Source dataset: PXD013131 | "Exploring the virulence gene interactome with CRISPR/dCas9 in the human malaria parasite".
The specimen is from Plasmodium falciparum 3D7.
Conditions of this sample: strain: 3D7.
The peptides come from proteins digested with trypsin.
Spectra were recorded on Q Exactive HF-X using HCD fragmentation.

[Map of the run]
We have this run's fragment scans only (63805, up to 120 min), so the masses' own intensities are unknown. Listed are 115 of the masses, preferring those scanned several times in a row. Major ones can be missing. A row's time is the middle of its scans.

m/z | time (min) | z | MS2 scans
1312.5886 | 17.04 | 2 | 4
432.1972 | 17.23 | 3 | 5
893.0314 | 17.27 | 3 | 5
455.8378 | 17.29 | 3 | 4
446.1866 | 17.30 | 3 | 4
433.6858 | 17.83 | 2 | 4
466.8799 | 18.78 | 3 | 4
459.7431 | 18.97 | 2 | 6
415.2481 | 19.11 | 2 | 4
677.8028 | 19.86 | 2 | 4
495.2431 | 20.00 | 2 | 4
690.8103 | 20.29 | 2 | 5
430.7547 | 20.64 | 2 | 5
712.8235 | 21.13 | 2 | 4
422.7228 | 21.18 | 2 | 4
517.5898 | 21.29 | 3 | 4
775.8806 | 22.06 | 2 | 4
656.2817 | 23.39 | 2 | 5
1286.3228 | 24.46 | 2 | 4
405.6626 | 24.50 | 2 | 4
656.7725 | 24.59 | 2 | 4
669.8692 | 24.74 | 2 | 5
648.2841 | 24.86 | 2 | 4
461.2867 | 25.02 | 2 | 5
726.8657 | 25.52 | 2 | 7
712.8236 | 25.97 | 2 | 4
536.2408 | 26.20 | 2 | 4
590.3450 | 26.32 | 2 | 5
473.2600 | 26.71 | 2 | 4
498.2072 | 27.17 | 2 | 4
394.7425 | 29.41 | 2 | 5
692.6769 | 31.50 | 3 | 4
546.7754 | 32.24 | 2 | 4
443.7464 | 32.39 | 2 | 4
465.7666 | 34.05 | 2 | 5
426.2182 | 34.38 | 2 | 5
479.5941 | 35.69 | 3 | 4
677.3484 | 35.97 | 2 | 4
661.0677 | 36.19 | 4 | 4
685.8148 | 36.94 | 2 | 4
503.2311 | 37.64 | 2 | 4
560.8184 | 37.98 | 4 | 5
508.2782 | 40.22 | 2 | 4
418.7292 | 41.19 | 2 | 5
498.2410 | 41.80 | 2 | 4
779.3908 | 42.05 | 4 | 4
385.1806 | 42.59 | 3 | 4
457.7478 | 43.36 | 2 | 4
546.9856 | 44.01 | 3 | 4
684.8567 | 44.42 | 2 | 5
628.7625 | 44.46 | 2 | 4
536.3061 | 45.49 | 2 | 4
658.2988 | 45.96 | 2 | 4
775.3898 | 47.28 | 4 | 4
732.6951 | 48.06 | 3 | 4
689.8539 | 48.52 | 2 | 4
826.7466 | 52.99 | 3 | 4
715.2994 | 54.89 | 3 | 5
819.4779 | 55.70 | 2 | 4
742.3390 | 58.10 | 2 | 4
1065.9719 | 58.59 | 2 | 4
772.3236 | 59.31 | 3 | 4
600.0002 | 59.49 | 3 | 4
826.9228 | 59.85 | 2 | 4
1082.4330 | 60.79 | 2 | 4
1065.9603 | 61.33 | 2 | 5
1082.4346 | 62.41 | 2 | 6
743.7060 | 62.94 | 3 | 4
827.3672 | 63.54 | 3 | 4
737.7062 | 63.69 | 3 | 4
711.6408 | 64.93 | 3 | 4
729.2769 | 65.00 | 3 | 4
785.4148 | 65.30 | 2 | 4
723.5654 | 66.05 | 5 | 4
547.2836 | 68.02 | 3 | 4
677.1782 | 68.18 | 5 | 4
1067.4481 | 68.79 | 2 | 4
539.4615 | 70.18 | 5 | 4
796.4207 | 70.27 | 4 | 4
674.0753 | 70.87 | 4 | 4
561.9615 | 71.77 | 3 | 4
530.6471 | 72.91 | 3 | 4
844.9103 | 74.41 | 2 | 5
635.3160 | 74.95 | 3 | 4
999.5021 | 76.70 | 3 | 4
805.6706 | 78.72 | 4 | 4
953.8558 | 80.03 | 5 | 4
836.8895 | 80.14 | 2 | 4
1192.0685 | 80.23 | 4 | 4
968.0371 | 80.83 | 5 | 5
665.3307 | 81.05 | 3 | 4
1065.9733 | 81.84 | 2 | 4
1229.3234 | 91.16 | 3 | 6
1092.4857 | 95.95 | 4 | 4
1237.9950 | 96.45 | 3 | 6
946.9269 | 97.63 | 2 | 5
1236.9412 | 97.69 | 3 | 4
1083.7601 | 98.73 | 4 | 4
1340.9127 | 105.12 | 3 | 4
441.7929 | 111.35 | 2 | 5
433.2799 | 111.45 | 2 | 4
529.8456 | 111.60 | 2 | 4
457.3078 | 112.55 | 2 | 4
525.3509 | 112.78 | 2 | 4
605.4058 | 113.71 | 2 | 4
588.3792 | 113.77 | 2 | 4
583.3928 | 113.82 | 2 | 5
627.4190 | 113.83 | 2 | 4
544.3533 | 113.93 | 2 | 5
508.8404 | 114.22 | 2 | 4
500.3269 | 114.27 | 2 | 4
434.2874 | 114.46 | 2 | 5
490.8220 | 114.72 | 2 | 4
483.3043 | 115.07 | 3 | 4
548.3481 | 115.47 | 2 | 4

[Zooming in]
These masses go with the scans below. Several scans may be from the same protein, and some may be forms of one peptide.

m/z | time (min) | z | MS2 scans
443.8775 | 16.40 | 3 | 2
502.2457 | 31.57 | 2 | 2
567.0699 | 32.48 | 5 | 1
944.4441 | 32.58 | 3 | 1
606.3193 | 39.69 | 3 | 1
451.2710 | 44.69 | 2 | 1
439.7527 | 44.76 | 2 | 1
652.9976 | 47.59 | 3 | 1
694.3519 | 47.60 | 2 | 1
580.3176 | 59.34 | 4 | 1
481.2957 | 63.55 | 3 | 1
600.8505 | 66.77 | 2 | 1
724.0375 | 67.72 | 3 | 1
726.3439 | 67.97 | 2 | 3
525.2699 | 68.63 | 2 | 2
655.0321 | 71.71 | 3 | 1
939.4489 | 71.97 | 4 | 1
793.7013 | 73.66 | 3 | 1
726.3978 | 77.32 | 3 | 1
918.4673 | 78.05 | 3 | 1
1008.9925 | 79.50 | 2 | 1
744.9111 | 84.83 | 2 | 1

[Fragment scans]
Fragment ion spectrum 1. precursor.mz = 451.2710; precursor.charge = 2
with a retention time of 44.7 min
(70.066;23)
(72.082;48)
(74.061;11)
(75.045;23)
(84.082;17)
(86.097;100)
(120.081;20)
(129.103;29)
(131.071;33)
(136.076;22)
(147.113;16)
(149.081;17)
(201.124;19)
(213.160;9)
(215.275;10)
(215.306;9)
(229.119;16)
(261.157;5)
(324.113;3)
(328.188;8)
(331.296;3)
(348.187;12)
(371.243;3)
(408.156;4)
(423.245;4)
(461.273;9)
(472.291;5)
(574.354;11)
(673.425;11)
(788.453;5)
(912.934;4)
Candidate: LDVLISNK
How sure: 99%
Other contenders: none
From: histone deacetylase (PF3D7_1472200, A0A144A4T0)
Identified fragments:
147.113,y1 +K
261.157,y2 +N
348.187,y3 +S
461.273,y4 +I
574.354,y5 +L
673.425,y6 +V
788.453,y7 +D
229.119,b2 +LD
328.188,b3 +V
129.103,y1-H2O
201.124,a2
213.160,int VL
72.082,Imm-V
84.082,Imm-K-NH3
86.097,Imm-L/I

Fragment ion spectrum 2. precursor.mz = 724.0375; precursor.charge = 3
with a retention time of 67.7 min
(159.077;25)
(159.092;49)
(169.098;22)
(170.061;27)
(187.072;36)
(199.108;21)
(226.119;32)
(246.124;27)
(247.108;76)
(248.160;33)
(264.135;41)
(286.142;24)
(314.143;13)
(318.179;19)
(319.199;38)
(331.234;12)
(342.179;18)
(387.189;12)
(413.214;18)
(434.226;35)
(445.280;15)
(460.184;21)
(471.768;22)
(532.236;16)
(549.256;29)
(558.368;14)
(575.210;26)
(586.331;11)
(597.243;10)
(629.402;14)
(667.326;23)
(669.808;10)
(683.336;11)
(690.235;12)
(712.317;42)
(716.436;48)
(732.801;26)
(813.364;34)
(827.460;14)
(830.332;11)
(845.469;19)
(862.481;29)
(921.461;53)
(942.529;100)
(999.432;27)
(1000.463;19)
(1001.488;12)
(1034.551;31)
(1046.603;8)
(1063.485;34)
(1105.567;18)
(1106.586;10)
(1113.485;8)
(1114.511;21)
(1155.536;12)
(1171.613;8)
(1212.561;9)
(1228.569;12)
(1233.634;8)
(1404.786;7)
Candidate: NKGYGFVSFNNPESALNAIK
How sure: 90%
Other contenders: none
From: RNA-binding protein, putative (PF3D7_0823200, Q8IB66)
Identified fragments:
331.234,y3 +AIK
445.280,y4 +N
558.368,y5 +L
629.402,y6 +A
716.436,y7 +S
845.469,y8 +E
942.529,y9 +P
471.768,y9 2+
667.326,b6
1114.511,b10
1228.569,b11 +N
827.460,y8-H2O
226.119,b2-NH3
549.256,b10-NH3 2+

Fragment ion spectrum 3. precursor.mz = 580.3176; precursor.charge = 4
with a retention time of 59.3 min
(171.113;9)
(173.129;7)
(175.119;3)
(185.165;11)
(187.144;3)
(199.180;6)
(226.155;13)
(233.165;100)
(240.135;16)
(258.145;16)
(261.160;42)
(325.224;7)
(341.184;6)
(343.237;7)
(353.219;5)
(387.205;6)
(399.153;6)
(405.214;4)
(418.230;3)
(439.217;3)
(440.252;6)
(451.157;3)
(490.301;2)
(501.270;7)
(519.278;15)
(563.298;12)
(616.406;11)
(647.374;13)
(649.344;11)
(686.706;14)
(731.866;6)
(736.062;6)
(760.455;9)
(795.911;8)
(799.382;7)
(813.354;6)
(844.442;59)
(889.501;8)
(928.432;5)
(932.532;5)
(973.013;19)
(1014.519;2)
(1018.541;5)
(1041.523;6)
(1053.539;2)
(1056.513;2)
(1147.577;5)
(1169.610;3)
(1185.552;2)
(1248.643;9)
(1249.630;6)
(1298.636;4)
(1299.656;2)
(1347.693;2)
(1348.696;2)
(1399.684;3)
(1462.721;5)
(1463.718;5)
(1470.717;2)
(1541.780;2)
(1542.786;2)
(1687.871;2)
Candidate: IFIGSIPKDVTEEELKTEAAK
How sure: 99%
Other contenders: none
From: RNA-binding protein, putative (PF3D7_0823200, Q8IB66)
Identified fragments:
418.230,y4
519.278,y5 +T
647.374,y6 +K
760.455,y7 +L
889.501,y8 +E
1018.541,y9 +E
1147.577,y10 +E
1248.643,y11 +T
1347.693,y12 +V
1462.721,y13 +D
731.866,y13 2+
795.911,y14 2+ +K
1687.871,y15 +P
844.442,y15 2+
563.298,y15 3+
973.013,y18 2+ +GSI
686.706,y19 3+ +I
261.160,b2 +IF
501.270,y5-H2O
1541.780,b14-NH3
233.165,a2
171.113,int IG
226.155,int PK
240.135,int IGS-H2O
258.145,int IGS
325.224,int LKT-H2O
341.184,int PKD
343.237,int LKT
405.214,int FIGS
440.252,int PKDV
1348.696,y12 M+1
1463.718,y13 M+1
1542.786,b14-NH3 M+1

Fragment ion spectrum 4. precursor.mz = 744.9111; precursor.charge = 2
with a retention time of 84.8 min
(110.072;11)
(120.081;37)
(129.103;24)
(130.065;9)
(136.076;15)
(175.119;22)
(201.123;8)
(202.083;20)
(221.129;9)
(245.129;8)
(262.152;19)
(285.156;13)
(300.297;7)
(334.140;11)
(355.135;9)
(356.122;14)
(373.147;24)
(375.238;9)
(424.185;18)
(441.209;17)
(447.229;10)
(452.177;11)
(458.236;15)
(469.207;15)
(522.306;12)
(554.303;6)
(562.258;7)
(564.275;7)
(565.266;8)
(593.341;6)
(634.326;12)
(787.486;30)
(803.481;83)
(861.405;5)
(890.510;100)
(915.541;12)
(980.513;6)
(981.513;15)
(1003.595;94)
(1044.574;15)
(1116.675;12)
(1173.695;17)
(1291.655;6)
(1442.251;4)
Candidate: SNNGLLSPLAFISR
How sure: 99%
Other contenders: none
From: ER membrane protein complex subunit 3 (PF3D7_1360200, Q8IDA3)
Identified fragments:
175.119,y1 +R
262.152,y2 +S
375.238,y3 +I
522.306,y4 +F
593.341,y5 +A
803.481,y7 +PL
890.510,y8 +S
1003.595,y9 +L
1116.675,y10 +L
1173.695,y11 +G
202.083,b2 +SN
373.147,b4 +NG
245.129,y2-NH3
355.135,b4-H2O
356.122,b4-NH3
469.207,b5-NH3
201.123,int LS
285.156,int NGL
120.081,Imm-F

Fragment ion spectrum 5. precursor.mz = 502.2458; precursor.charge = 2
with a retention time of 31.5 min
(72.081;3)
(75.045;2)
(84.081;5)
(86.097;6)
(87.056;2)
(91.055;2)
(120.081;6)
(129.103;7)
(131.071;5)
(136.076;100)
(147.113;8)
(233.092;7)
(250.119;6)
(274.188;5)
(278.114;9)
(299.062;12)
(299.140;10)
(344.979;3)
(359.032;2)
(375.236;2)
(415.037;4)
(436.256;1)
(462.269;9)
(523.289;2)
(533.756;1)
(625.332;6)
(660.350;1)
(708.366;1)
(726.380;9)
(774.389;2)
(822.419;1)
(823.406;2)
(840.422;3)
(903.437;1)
Candidate: YNTYSISR
How sure: 99%
Other contenders: none
From: RNA-binding protein, putative (PF3D7_0823200, Q8IB66)
Identified fragments:
375.236,y3 +ISR
462.269,y4 +S
625.332,y5 +Y
726.380,y6 +T
840.422,y7 +N
278.114,b2 +YN
708.366,y6-H2O
822.419,y7-H2O
250.119,a2
86.097,Imm-L/I
87.056,Imm-N
136.076,Imm-Y

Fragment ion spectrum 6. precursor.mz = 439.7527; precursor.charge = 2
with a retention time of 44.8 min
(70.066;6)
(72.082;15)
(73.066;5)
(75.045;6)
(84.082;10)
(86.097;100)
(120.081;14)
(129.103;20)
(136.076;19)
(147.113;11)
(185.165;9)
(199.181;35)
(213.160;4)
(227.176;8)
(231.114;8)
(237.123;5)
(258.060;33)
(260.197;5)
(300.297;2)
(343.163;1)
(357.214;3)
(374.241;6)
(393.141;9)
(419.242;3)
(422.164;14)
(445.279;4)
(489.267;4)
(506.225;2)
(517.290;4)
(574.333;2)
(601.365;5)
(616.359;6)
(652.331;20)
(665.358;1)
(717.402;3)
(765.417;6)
Candidate: LLYDNLK
How sure: 90%
Other contenders: IIYDNLK (5%)
Mass alone cannot separate the I and L versions.
From: Phosphoenolpyruvate carboxylase (PF3D7_1426700, Q8ILJ7)
Identified fragments under the best match:
147.113,y1 +K
260.197,y2 +L
374.241,y3 +N
489.267,y4 +D
652.331,y5 +Y
765.417,y6 +L
227.176,b2 +LL
129.103,y1-H2O
357.214,y3-NH3
199.181,a2
343.163,int DNL
393.141,int YDN
506.225,int LYDN
84.082,Imm-K-NH3
86.097,Imm-L/I
136.076,Imm-Y

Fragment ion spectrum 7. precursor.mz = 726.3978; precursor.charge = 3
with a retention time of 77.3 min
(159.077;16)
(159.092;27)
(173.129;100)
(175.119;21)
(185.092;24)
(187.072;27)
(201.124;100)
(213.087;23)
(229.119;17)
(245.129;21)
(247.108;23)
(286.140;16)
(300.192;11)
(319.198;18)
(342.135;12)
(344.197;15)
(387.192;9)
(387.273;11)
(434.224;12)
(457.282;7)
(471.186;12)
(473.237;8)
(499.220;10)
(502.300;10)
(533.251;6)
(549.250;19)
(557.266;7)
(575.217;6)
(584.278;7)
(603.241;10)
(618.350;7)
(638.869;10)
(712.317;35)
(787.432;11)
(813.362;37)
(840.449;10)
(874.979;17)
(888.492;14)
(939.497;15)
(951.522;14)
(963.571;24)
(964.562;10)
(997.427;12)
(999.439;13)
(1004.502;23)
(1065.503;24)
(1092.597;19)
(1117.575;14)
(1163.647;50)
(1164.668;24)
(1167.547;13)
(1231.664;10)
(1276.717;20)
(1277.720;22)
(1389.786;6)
Candidate: SLVESGNTLIAEGYLKDVIR
How sure: 99%
Other contenders: none
From: Phosphoenolpyruvate carboxylase (PF3D7_1426700, Q8ILJ7)
Identified fragments:
175.119,y1 +R
387.273,y3 +VI
502.300,y4 +D
963.571,y8
1092.597,y9 +E
1163.647,y10 +A
1276.717,y11 +I
638.869,y11 2+
874.979,y16 2+
939.497,y17 2+ +E
201.124,b2 +SL
300.192,b3 +V
173.129,a2
1277.720,y11 M+1

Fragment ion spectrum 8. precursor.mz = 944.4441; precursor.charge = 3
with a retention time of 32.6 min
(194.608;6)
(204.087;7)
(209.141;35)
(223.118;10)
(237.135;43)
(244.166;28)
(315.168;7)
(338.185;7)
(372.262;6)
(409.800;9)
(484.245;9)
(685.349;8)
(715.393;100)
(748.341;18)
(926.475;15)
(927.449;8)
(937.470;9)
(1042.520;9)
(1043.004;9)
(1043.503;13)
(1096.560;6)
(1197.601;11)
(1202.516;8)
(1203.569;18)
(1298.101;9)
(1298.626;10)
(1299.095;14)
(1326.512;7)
Candidate: HVTTDGHPYYYNSVTGHSQWEKPK
How sure: 90%
Other contenders: none
From: RNA-binding protein, putative (PF3D7_0823200, Q8IB66)
Identified fragments:
244.166,y2 +PK
372.262,y3 +K
1096.560,y9
1197.601,y10 +T
1298.101,y22 2+
237.135,b2 +HV
338.185,b3 +T
748.341,b7
209.141,a2

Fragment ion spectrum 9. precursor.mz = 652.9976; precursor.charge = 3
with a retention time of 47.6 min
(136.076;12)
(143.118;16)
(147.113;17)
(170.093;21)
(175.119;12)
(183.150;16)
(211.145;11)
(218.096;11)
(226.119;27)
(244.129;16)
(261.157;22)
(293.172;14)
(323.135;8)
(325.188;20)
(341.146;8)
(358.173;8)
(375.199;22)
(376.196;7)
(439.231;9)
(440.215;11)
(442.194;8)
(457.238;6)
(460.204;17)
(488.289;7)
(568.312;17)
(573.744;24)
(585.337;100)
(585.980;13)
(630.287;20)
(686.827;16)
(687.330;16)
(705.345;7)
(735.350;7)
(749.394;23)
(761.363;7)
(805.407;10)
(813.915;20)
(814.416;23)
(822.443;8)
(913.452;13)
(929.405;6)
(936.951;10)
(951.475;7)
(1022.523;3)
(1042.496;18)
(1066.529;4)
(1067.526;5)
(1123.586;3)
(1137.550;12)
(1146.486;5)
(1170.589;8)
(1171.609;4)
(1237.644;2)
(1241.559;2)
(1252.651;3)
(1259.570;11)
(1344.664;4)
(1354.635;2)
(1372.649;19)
Candidate: SDKEWNRDDLLPLNNK
How sure: 99%
Other contenders: none
From: L-lactate dehydrogenase (PF3D7_1324900, Q76NM3)
Identified fragments:
147.113,y1 +K
261.157,y2 +N
375.199,y3 +N
488.289,y4 +L
585.337,y5 +P
293.172,y5 2+
749.394,y12 2+
813.915,y13 2+ +E
460.204,b4
1146.486,b9
573.744,b9 2+
1259.570,b10 +L
630.287,b10 2+
1372.649,b11 +L
686.827,b11 2+
735.350,b12 2+ +P
244.129,y2-NH3
358.173,y3-NH3
568.312,y5-NH3
805.407,y13-NH3 2+
442.194,b4-H2O
1241.559,b10-H2O
1354.635,b11-H2O
1344.664,a11
183.150,int LP-CO
211.145,int LP
325.188,int PLN
439.231,int PLNN
687.330,b11 2+ M+1
814.416,y13 2+ M+1

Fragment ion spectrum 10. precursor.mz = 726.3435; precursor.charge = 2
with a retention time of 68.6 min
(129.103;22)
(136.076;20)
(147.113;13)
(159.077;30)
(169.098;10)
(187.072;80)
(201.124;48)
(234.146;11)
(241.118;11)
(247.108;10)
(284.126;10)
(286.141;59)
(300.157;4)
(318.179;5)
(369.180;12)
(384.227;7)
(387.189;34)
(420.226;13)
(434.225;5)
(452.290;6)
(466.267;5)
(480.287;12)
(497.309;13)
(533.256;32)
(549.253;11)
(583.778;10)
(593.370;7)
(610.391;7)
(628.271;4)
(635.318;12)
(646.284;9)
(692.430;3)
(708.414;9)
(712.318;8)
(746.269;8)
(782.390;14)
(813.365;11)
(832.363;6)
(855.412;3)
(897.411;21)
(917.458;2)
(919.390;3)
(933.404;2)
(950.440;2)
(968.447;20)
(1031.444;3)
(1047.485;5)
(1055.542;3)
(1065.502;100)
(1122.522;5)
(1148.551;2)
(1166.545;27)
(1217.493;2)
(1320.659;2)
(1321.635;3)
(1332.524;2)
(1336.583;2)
Candidate: unidentified

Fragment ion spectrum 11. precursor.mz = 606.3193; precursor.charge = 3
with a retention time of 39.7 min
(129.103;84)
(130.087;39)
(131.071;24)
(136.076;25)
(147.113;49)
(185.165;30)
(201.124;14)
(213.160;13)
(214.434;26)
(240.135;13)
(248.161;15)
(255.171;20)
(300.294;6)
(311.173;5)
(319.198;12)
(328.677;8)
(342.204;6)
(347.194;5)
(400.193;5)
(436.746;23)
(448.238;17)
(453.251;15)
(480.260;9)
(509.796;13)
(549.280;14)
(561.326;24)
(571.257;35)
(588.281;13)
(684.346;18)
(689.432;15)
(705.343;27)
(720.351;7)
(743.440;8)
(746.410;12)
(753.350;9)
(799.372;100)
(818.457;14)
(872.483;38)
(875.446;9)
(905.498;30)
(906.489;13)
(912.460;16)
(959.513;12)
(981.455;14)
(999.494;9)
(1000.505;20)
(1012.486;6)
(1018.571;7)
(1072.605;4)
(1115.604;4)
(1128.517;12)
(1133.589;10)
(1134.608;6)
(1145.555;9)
Candidate: NNRDAIDLSEKLEATK
How sure: 99%
Other contenders: none
From: Eukaryotic translation initiation factor 4E (PF3D7_0315100, O97266)
Identified fragments:
147.113,y1 +K
248.161,y2 +T
319.198,y3 +A
448.238,y4 +E
561.326,y5 +L
689.432,y6 +K
818.457,y7 +E
905.498,y8 +S
453.251,y8 2+
1018.571,y9 +L
509.796,y9 2+
1133.589,y10 +D
571.257,b5
684.346,b6 +I
799.372,b7 +D
400.193,b7 2+
912.460,b8 +L
999.494,b9 +S
1128.517,b10 +E
129.103,y1-H2O
130.087,y1-NH3
1115.604,y10-H2O
201.124,int LS
342.204,int IDL

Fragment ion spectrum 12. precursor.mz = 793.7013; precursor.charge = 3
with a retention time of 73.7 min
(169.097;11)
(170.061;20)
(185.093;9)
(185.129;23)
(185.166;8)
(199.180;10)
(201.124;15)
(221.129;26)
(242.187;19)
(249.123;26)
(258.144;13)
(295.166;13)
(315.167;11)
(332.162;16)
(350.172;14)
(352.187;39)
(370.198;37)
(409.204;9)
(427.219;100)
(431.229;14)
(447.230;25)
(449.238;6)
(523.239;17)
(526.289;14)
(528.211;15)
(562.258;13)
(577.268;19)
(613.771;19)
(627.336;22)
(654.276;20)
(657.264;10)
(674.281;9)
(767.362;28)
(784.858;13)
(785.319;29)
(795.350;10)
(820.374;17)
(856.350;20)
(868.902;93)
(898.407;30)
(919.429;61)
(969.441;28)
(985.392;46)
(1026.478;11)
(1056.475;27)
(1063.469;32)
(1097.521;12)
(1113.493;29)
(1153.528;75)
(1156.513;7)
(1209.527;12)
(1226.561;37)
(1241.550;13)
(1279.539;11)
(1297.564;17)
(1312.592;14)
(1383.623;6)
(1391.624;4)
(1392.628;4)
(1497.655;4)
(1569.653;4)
Candidate: IKPPSMDEQAEPSAMLMNMMK
How sure: 99%
Other contenders: none
From: Calcyclin-binding protein (PF3D7_1238100, Q8I542)
Identified fragments:
523.239,y4
654.276,y5 +M
767.362,y6 +L
898.407,y7 +M
969.441,y8 +A
1056.475,y9 +S
1153.528,y10 +P
577.268,y10 2+
242.187,b2 +IK
1026.478,b9
1097.521,b10 +A
1226.561,b11 +E
1209.527,b11-NH3
1392.628,b13-H2O
528.211,int PPSMD

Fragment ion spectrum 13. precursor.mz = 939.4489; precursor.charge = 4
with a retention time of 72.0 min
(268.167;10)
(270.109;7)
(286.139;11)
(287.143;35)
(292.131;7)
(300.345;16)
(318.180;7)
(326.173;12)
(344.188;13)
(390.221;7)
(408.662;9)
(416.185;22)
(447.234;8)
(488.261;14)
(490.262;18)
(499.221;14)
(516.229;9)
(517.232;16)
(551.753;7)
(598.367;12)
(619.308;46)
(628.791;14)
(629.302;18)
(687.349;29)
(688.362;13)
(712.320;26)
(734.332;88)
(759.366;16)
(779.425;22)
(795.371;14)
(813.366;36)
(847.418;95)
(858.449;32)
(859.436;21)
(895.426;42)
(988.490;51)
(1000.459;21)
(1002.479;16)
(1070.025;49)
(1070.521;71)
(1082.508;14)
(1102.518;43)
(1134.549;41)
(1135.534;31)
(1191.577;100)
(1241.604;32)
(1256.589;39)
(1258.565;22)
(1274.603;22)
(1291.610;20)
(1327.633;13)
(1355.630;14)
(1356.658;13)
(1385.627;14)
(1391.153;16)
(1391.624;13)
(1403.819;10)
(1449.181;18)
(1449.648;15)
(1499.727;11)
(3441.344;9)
Candidate: [Acetyl]-MLETNKVEDATVNEYVERPEEFNKLDESVER
How sure: 99%
Other contenders: none
From: Inorganic anion exchanger, inorganic anion antiporter (PF3D7_1471200, Q8IKC7)
Identified fragments:
490.262,y4
619.308,y5 +E
734.332,y6 +D
847.418,y7 +L
488.261,y8 2+ +K
988.490,y16 2+
1070.025,y17 2+ +Y
1134.549,y18 2+ +E
1191.577,y19 2+ +N
1291.610,y21 2+ +TV
1449.181,y24 2+ +EDA
287.143,b2 +[Acetyl]-ML
416.185,b3 +E
517.232,b4 +T
759.366,b6 +NK
858.449,b7 +V
1102.518,b9 +ED
551.753,b9 2+
1274.603,b11 +AT
1082.508,b18 2+
499.221,b4-H2O
1256.589,b11-H2O
628.791,b11-H2O 2+
1355.630,b12-H2O
1356.658,b12-NH3
1070.521,y17 2+ M+1

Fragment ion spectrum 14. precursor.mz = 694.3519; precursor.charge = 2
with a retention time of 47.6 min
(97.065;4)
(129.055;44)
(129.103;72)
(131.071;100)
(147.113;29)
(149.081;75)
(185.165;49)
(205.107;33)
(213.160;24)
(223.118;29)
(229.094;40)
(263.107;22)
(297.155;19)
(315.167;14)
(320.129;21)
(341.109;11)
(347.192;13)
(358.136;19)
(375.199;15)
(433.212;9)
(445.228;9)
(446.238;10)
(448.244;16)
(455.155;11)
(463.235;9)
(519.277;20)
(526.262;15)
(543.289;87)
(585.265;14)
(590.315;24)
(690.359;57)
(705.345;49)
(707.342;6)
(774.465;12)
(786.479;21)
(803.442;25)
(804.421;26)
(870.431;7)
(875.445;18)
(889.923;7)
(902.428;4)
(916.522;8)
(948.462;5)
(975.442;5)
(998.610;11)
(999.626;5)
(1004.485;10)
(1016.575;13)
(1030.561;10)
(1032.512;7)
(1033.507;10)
Candidate: NNENLIFPANNK
How sure: 99%
Other contenders: none
From: Eukaryotic translation initation factor 4 gamma (PF3D7_1312900, C0H5B1)
Identified fragments:
147.113,y1 +K
375.199,y3 +NN
446.238,y4 +A
543.289,y5 +P
690.359,y6 +F
803.442,y7 +I
916.522,y8 +L
1030.561,y9 +N
229.094,b2 +NN
358.136,b3 +E
585.265,b5 +NL
129.103,y1-H2O
526.262,y5-NH3
341.109,b3-NH3
455.155,b4-NH3

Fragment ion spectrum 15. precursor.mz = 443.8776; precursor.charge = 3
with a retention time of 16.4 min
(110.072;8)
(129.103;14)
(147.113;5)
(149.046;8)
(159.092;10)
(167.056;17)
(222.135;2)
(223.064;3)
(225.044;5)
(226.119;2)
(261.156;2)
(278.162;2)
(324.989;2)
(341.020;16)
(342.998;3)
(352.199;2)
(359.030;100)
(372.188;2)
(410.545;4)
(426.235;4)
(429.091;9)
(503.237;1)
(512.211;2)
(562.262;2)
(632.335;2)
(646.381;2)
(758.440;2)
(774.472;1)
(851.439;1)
Candidate: HGESTWNKENK
How sure: 90%
Other contenders: none
From: Phosphoglycerate mutase (PF3D7_1120100, Q8IIG6)
Identified fragments:
147.113,y1 +K
261.156,y2 +N
632.335,y5 +NKE
512.211,b5
129.103,y1-H2O
372.188,y3-H2O
110.072,Imm-H
159.092,Imm-W

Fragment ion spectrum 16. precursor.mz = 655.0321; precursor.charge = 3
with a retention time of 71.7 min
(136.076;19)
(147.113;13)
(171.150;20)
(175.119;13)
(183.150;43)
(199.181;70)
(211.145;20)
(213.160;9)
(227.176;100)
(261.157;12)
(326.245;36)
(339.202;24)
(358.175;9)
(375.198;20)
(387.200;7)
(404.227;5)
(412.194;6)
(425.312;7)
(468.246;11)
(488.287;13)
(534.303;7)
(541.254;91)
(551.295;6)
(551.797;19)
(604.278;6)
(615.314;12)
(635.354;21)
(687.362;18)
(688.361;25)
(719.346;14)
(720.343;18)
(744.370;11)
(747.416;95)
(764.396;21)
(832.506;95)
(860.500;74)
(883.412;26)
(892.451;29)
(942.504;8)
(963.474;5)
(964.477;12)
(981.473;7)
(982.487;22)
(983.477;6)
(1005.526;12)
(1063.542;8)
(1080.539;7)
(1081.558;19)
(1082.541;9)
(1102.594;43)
Candidate: RYITVGGIPLQEFINNK at M+1
How sure: 99%
Other contenders: none
From: L-lactate dehydrogenase (PF3D7_1324900, Q76NM3)
Identified fragments:
147.113,y1 +K
261.157,y2 +N
375.198,y3 +N
488.287,y4 +I
635.354,y5 +F
764.396,y6 +E
892.451,y7 +Q
1005.526,y8 +L
1102.594,y9 +P
551.797,y9 2+
534.303,b4
747.416,b7 +VGG
860.500,b8 +I
358.175,y3-NH3
832.506,a8
339.202,int PLQ
468.246,int PLQE
615.314,int PLQEF
136.076,Imm-Y

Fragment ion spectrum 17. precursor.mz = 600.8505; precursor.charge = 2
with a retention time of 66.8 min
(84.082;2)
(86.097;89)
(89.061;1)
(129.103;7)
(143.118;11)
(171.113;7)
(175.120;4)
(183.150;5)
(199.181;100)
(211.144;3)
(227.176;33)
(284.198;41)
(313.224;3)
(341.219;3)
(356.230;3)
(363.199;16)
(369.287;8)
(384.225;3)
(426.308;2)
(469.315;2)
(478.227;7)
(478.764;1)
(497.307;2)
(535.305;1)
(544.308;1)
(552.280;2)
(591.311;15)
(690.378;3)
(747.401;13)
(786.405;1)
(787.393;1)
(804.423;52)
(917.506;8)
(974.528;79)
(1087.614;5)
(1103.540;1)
Candidate: IIGLGGVLDTSR
How sure: 99%
Other contenders: none
From: L-lactate dehydrogenase (PF3D7_1324900, Q76NM3)
Identified fragments:
175.120,y1 +R
363.199,y3 +TS
478.227,y4 +D
591.311,y5 +L
690.378,y6 +V
747.401,y7 +G
804.423,y8 +G
917.506,y9 +L
974.528,y10 +G
1087.614,y11 +I
544.308,y11 2+
227.176,b2 +II
284.198,b3 +G
786.405,y8-H2O
787.393,y8-NH3
478.764,y10-H2O 2+
535.305,y11-H2O 2+
199.181,a2
143.118,int IG-CO
171.113,int IG
341.219,int IGLG
86.097,Imm-L/I

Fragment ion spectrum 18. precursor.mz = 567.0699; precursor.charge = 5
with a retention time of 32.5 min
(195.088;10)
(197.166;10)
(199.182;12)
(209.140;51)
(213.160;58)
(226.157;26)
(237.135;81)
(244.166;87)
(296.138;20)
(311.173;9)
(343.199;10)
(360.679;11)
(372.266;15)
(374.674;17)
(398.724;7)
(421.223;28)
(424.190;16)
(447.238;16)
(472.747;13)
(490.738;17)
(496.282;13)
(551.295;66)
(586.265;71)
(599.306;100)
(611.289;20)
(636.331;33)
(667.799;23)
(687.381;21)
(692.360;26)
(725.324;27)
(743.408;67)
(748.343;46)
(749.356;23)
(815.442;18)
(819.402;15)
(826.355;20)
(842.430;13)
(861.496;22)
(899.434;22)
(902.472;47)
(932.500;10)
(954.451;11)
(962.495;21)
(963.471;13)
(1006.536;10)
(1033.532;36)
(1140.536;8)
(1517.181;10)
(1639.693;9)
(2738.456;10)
The same neutral mass as scan 8, in a different charge state and at about the same time. The peaks in common include scan 8's b2, b7, y2 and y3.
Candidate: HVTTDGHPYYYNSVTGHSQWEKPK
How sure: 99%
Other contenders: none
From: RNA-binding protein, putative (PF3D7_0823200, Q8IB66)
Identified fragments:
244.166,y2 +PK
372.266,y3 +K
687.381,y5 +WE
815.442,y6 +Q
902.472,y7 +S
599.306,y10 2+ +TGH
692.360,y12 2+ +SV
237.135,b2 +HV
611.289,b6
748.343,b7 +H
374.674,b7 2+
586.265,b10 2+ +PYY
667.799,b11 2+ +Y
226.157,y2-H2O
421.223,b4-H2O
209.140,a2
195.088,int GH
296.138,int TGH
424.190,int PYY

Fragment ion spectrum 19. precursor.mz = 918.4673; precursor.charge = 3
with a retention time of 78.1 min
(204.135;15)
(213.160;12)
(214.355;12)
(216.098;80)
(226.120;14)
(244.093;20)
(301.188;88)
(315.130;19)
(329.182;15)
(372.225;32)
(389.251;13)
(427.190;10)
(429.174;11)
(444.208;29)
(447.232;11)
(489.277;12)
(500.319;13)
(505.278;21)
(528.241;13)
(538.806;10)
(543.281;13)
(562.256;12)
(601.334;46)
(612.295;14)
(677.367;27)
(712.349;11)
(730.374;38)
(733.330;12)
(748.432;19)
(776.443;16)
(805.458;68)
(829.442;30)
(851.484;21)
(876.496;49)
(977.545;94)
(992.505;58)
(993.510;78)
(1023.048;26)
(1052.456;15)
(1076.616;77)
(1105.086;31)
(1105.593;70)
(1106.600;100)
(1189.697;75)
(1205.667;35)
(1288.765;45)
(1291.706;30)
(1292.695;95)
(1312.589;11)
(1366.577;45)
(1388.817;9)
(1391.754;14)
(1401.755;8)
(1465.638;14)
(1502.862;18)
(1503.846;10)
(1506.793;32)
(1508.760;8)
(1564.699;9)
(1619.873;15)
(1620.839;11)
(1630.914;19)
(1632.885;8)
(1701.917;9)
Candidate: VSGSNTYDDLAGADVVIVTAGFTKAPGK
How sure: 99%
Other contenders: none
From: L-lactate dehydrogenase (PF3D7_1324900, Q76NM3)
Identified fragments:
204.135,y2 +GK
301.188,y3 +P
372.225,y4 +A
500.319,y5 +K
748.432,y7 +FT
805.458,y8 +G
876.496,y9 +A
977.545,y10 +T
489.277,y10 2+
1076.616,y11 +V
538.806,y11 2+
1189.697,y12 +I
1288.765,y13 +V
1502.862,y15 +DV
1630.914,y17 +GA
851.484,y18 2+ +A
1023.048,y21 2+ +DDL
1052.456,b10
1366.577,b14
1465.638,b15 +V
226.120,b3-H2O
427.190,b5-H2O
528.241,b6-H2O
213.160,int VI
244.093,int GAD
315.130,int AGAD
Likely co-fragmented peptide: SQIDVSVIYVEPDTLR [z=2] - b2 216.098, b3 329.182, y3 389.251, b4 444.208, b5 543.281, y5 601.334, y6 730.374, y7 829.442, y8 992.505, y9 1105.593

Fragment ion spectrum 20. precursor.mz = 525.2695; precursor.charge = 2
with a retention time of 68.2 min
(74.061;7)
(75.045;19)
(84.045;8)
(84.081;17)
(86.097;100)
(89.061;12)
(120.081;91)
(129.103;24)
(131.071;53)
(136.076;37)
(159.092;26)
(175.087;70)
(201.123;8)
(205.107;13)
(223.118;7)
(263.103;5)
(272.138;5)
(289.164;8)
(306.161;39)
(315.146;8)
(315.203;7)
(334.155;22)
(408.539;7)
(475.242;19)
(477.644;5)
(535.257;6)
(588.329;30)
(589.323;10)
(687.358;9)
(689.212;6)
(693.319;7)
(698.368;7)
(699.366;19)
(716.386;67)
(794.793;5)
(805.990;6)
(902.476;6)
Candidate: FWQLWNR
How sure: 99%
Other contenders: none
From: Eukaryotic translation initiation factor 4E (PF3D7_0315100, O97266)
Identified fragments:
289.164,y2 +NR
475.242,y3 +W
588.329,y4 +L
716.386,y5 +Q
902.476,y6 +W
334.155,b2 +FW
272.138,y2-NH3
699.366,y5-NH3
306.161,a2
315.146,int WQ
84.045,Imm-Q-NH3
86.097,Imm-L/I
120.081,Imm-F
159.092,Imm-W

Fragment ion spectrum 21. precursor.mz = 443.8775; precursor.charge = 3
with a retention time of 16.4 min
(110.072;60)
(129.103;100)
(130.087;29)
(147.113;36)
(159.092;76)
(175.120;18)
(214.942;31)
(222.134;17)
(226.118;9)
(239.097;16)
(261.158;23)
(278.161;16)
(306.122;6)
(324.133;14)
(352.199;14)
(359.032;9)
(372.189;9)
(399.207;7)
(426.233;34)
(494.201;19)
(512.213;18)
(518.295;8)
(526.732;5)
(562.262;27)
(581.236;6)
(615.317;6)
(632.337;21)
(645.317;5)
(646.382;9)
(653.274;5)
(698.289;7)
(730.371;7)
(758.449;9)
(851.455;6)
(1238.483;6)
The same precursor as scan 15 and at about the same time. Recurring here: scan 15's b5, y1, y2 and y5.
Candidate: HGESTWNKENK
How sure: 99%
Other contenders: none
From: Phosphoglycerate mutase (PF3D7_1120100, Q8IIG6)
Identified fragments:
147.113,y1 +K
261.158,y2 +N
518.295,y4 +KE
632.337,y5 +N
324.133,b3 +HGE
512.213,b5 +ST
698.289,b6 +W
129.103,y1-H2O
130.087,y1-NH3
372.189,y3-H2O
615.317,y5-NH3
306.122,b3-H2O
494.201,b5-H2O
526.732,b9-NH3 2+
110.072,Imm-H
159.092,Imm-W

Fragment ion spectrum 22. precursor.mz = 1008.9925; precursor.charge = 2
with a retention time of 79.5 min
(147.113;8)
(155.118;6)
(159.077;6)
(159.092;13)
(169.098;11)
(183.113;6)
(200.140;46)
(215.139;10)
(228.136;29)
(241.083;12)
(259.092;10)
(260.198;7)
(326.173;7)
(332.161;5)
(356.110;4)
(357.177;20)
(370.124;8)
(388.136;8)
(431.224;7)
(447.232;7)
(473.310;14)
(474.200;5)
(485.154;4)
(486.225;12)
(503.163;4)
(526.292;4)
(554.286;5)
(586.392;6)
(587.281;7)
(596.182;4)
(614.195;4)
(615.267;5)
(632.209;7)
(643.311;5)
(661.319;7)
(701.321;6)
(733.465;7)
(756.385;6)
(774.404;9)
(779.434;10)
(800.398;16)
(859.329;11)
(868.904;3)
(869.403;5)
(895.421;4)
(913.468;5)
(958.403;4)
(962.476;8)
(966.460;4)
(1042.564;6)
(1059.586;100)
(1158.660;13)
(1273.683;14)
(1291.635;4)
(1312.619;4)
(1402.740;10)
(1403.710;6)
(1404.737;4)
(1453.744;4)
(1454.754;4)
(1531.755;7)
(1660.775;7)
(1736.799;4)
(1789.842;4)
Candidate: NIEEEEDVPNDFINVIK
How sure: 99%
Other contenders: none
From: Phosphoenolpyruvate carboxylase (PF3D7_1426700, Q8ILJ7)
Identified fragments:
147.113,y1 +K
260.198,y2 +I
473.310,y4 +NV
586.392,y5 +I
733.465,y6 +F
1059.586,y9 +PND
1158.660,y10 +V
1273.683,y11 +D
1402.740,y12 +E
1531.755,y13 +E
1660.775,y14 +E
1789.842,y15 +E
895.421,y15 2+
228.136,b2 +NI
357.177,b3 +E
486.225,b4 +E
615.267,b5 +E
859.329,b7 +ED
958.403,b8 +V
1042.564,y9-NH3
200.140,a2
241.083,int EE-H2O
259.092,int EE
370.124,int EEE-H2O
388.136,int EEE
474.200,int PNDF
503.163,int EEED
587.281,int PNDFI

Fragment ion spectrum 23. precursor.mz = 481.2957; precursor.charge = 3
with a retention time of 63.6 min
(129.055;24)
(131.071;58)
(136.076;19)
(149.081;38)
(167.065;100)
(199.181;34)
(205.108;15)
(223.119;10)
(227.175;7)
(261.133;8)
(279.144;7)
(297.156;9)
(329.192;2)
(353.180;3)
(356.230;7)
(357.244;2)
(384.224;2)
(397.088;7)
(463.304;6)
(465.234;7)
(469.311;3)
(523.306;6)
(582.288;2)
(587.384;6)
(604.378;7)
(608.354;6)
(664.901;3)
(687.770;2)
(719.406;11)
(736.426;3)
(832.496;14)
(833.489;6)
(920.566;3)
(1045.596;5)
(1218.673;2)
Compared with scan 17, the neutral mass is about 241.18 Da heavier. Recurring here: that scan's b2. Shifted by that mass, divided by the ion's charge: that scan's y3 to 604.378 (y5 here), y4 to 719.406 (y6 here), y5 to 832.496 (y7 here), y8 to 1045.596 (y10 here), y11 2+ to 664.901 (y13 2+ here).
Candidate: IIGLGGVLDTSRLK
How sure: 90%
Other contenders: none
From: L-lactate dehydrogenase (PF3D7_1324900, Q76NM3)
Identified fragments:
604.378,y5
719.406,y6 +D
832.496,y7 +L
1045.596,y10 +GGV
523.306,y10 2+
608.354,y12 2+ +GL
664.901,y13 2+ +I
227.175,b2 +II
199.181,a2

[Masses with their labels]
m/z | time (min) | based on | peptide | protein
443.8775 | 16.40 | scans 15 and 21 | HGESTWNKENK | Phosphoglycerate mutase (Q8IIG6)
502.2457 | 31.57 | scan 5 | YNTYSISR | RNA-binding protein, putative (Q8IB66)
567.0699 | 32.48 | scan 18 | HVTTDGHPYYYNSVTGHSQWEKPK | RNA-binding protein, putative (Q8IB66)
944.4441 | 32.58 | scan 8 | HVTTDGHPYYYNSVTGHSQWEKPK | RNA-binding protein, putative (Q8IB66)
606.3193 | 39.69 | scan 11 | NNRDAIDLSEKLEATK | Eukaryotic translation initiation factor 4E (O97266)
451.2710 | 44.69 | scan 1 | LDVLISNK | histone deacetylase (A0A144A4T0)
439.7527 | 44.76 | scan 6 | LLYDNLK | Phosphoenolpyruvate carboxylase (Q8ILJ7)
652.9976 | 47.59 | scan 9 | SDKEWNRDDLLPLNNK | L-lactate dehydrogenase (Q76NM3)
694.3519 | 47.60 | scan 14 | NNENLIFPANNK | Eukaryotic translation initation factor 4 gamma (C0H5B1)
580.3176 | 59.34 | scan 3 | IFIGSIPKDVTEEELKTEAAK | RNA-binding protein, putative (Q8IB66)
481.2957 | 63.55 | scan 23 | IIGLGGVLDTSRLK | L-lactate dehydrogenase (Q76NM3)
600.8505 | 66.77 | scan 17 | IIGLGGVLDTSR | L-lactate dehydrogenase (Q76NM3)
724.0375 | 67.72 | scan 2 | NKGYGFVSFNNPESALNAIK | RNA-binding protein, putative (Q8IB66)
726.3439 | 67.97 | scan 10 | unlabelled | -
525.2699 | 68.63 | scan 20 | FWQLWNR | Eukaryotic translation initiation factor 4E (O97266)
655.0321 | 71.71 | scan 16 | RYITVGGIPLQEFINNK at M+1 | L-lactate dehydrogenase (Q76NM3)
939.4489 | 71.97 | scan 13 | [Acetyl]-MLETNKVEDATVNEYVERPEEFNKLDESVER | Inorganic anion exchanger, inorganic anion antiporter (Q8IKC7)
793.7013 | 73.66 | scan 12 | IKPPSMDEQAEPSAMLMNMMK | Calcyclin-binding protein (Q8I542)
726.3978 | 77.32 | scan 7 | SLVESGNTLIAEGYLKDVIR | Phosphoenolpyruvate carboxylase (Q8ILJ7)
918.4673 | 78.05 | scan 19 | VSGSNTYDDLAGADVVIVTAGFTKAPGK | L-lactate dehydrogenase (Q76NM3)
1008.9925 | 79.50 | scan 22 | NIEEEEDVPNDFINVIK | Phosphoenolpyruvate carboxylase (Q8ILJ7)
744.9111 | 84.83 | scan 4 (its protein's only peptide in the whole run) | SNNGLLSPLAFISR | ER membrane protein complex subunit 3 (Q8IDA3) (rests on one peptide)

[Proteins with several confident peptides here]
- Scans 2, 3, 5, 8 and 18: 4 peptides of RNA-binding protein, putative (PF3D7_0823200, Q8IB66). These scans cover residues 9-29, 106-129, 189-208 and 279-286 of its 286 residues.
- Scans 6, 7 and 22: 3 peptides of Phosphoenolpyruvate carboxylase (PF3D7_1426700, Q8ILJ7). These scans cover residues 229-235, 449-468 and 531-547 of its 1148 residues.
- Scans 9, 16, 17, 19 and 23: 5 peptides of L-lactate dehydrogenase (PF3D7_1324900, Q76NM3). These scans cover residues 61-104, 147-160 and 191-207 of its 316 residues.
- Scans 11 and 20: 2 peptides of Eukaryotic translation initiation factor 4E (PF3D7_0315100, O97266). These scans cover residues 9-24 and 70-76 of its 227 residues.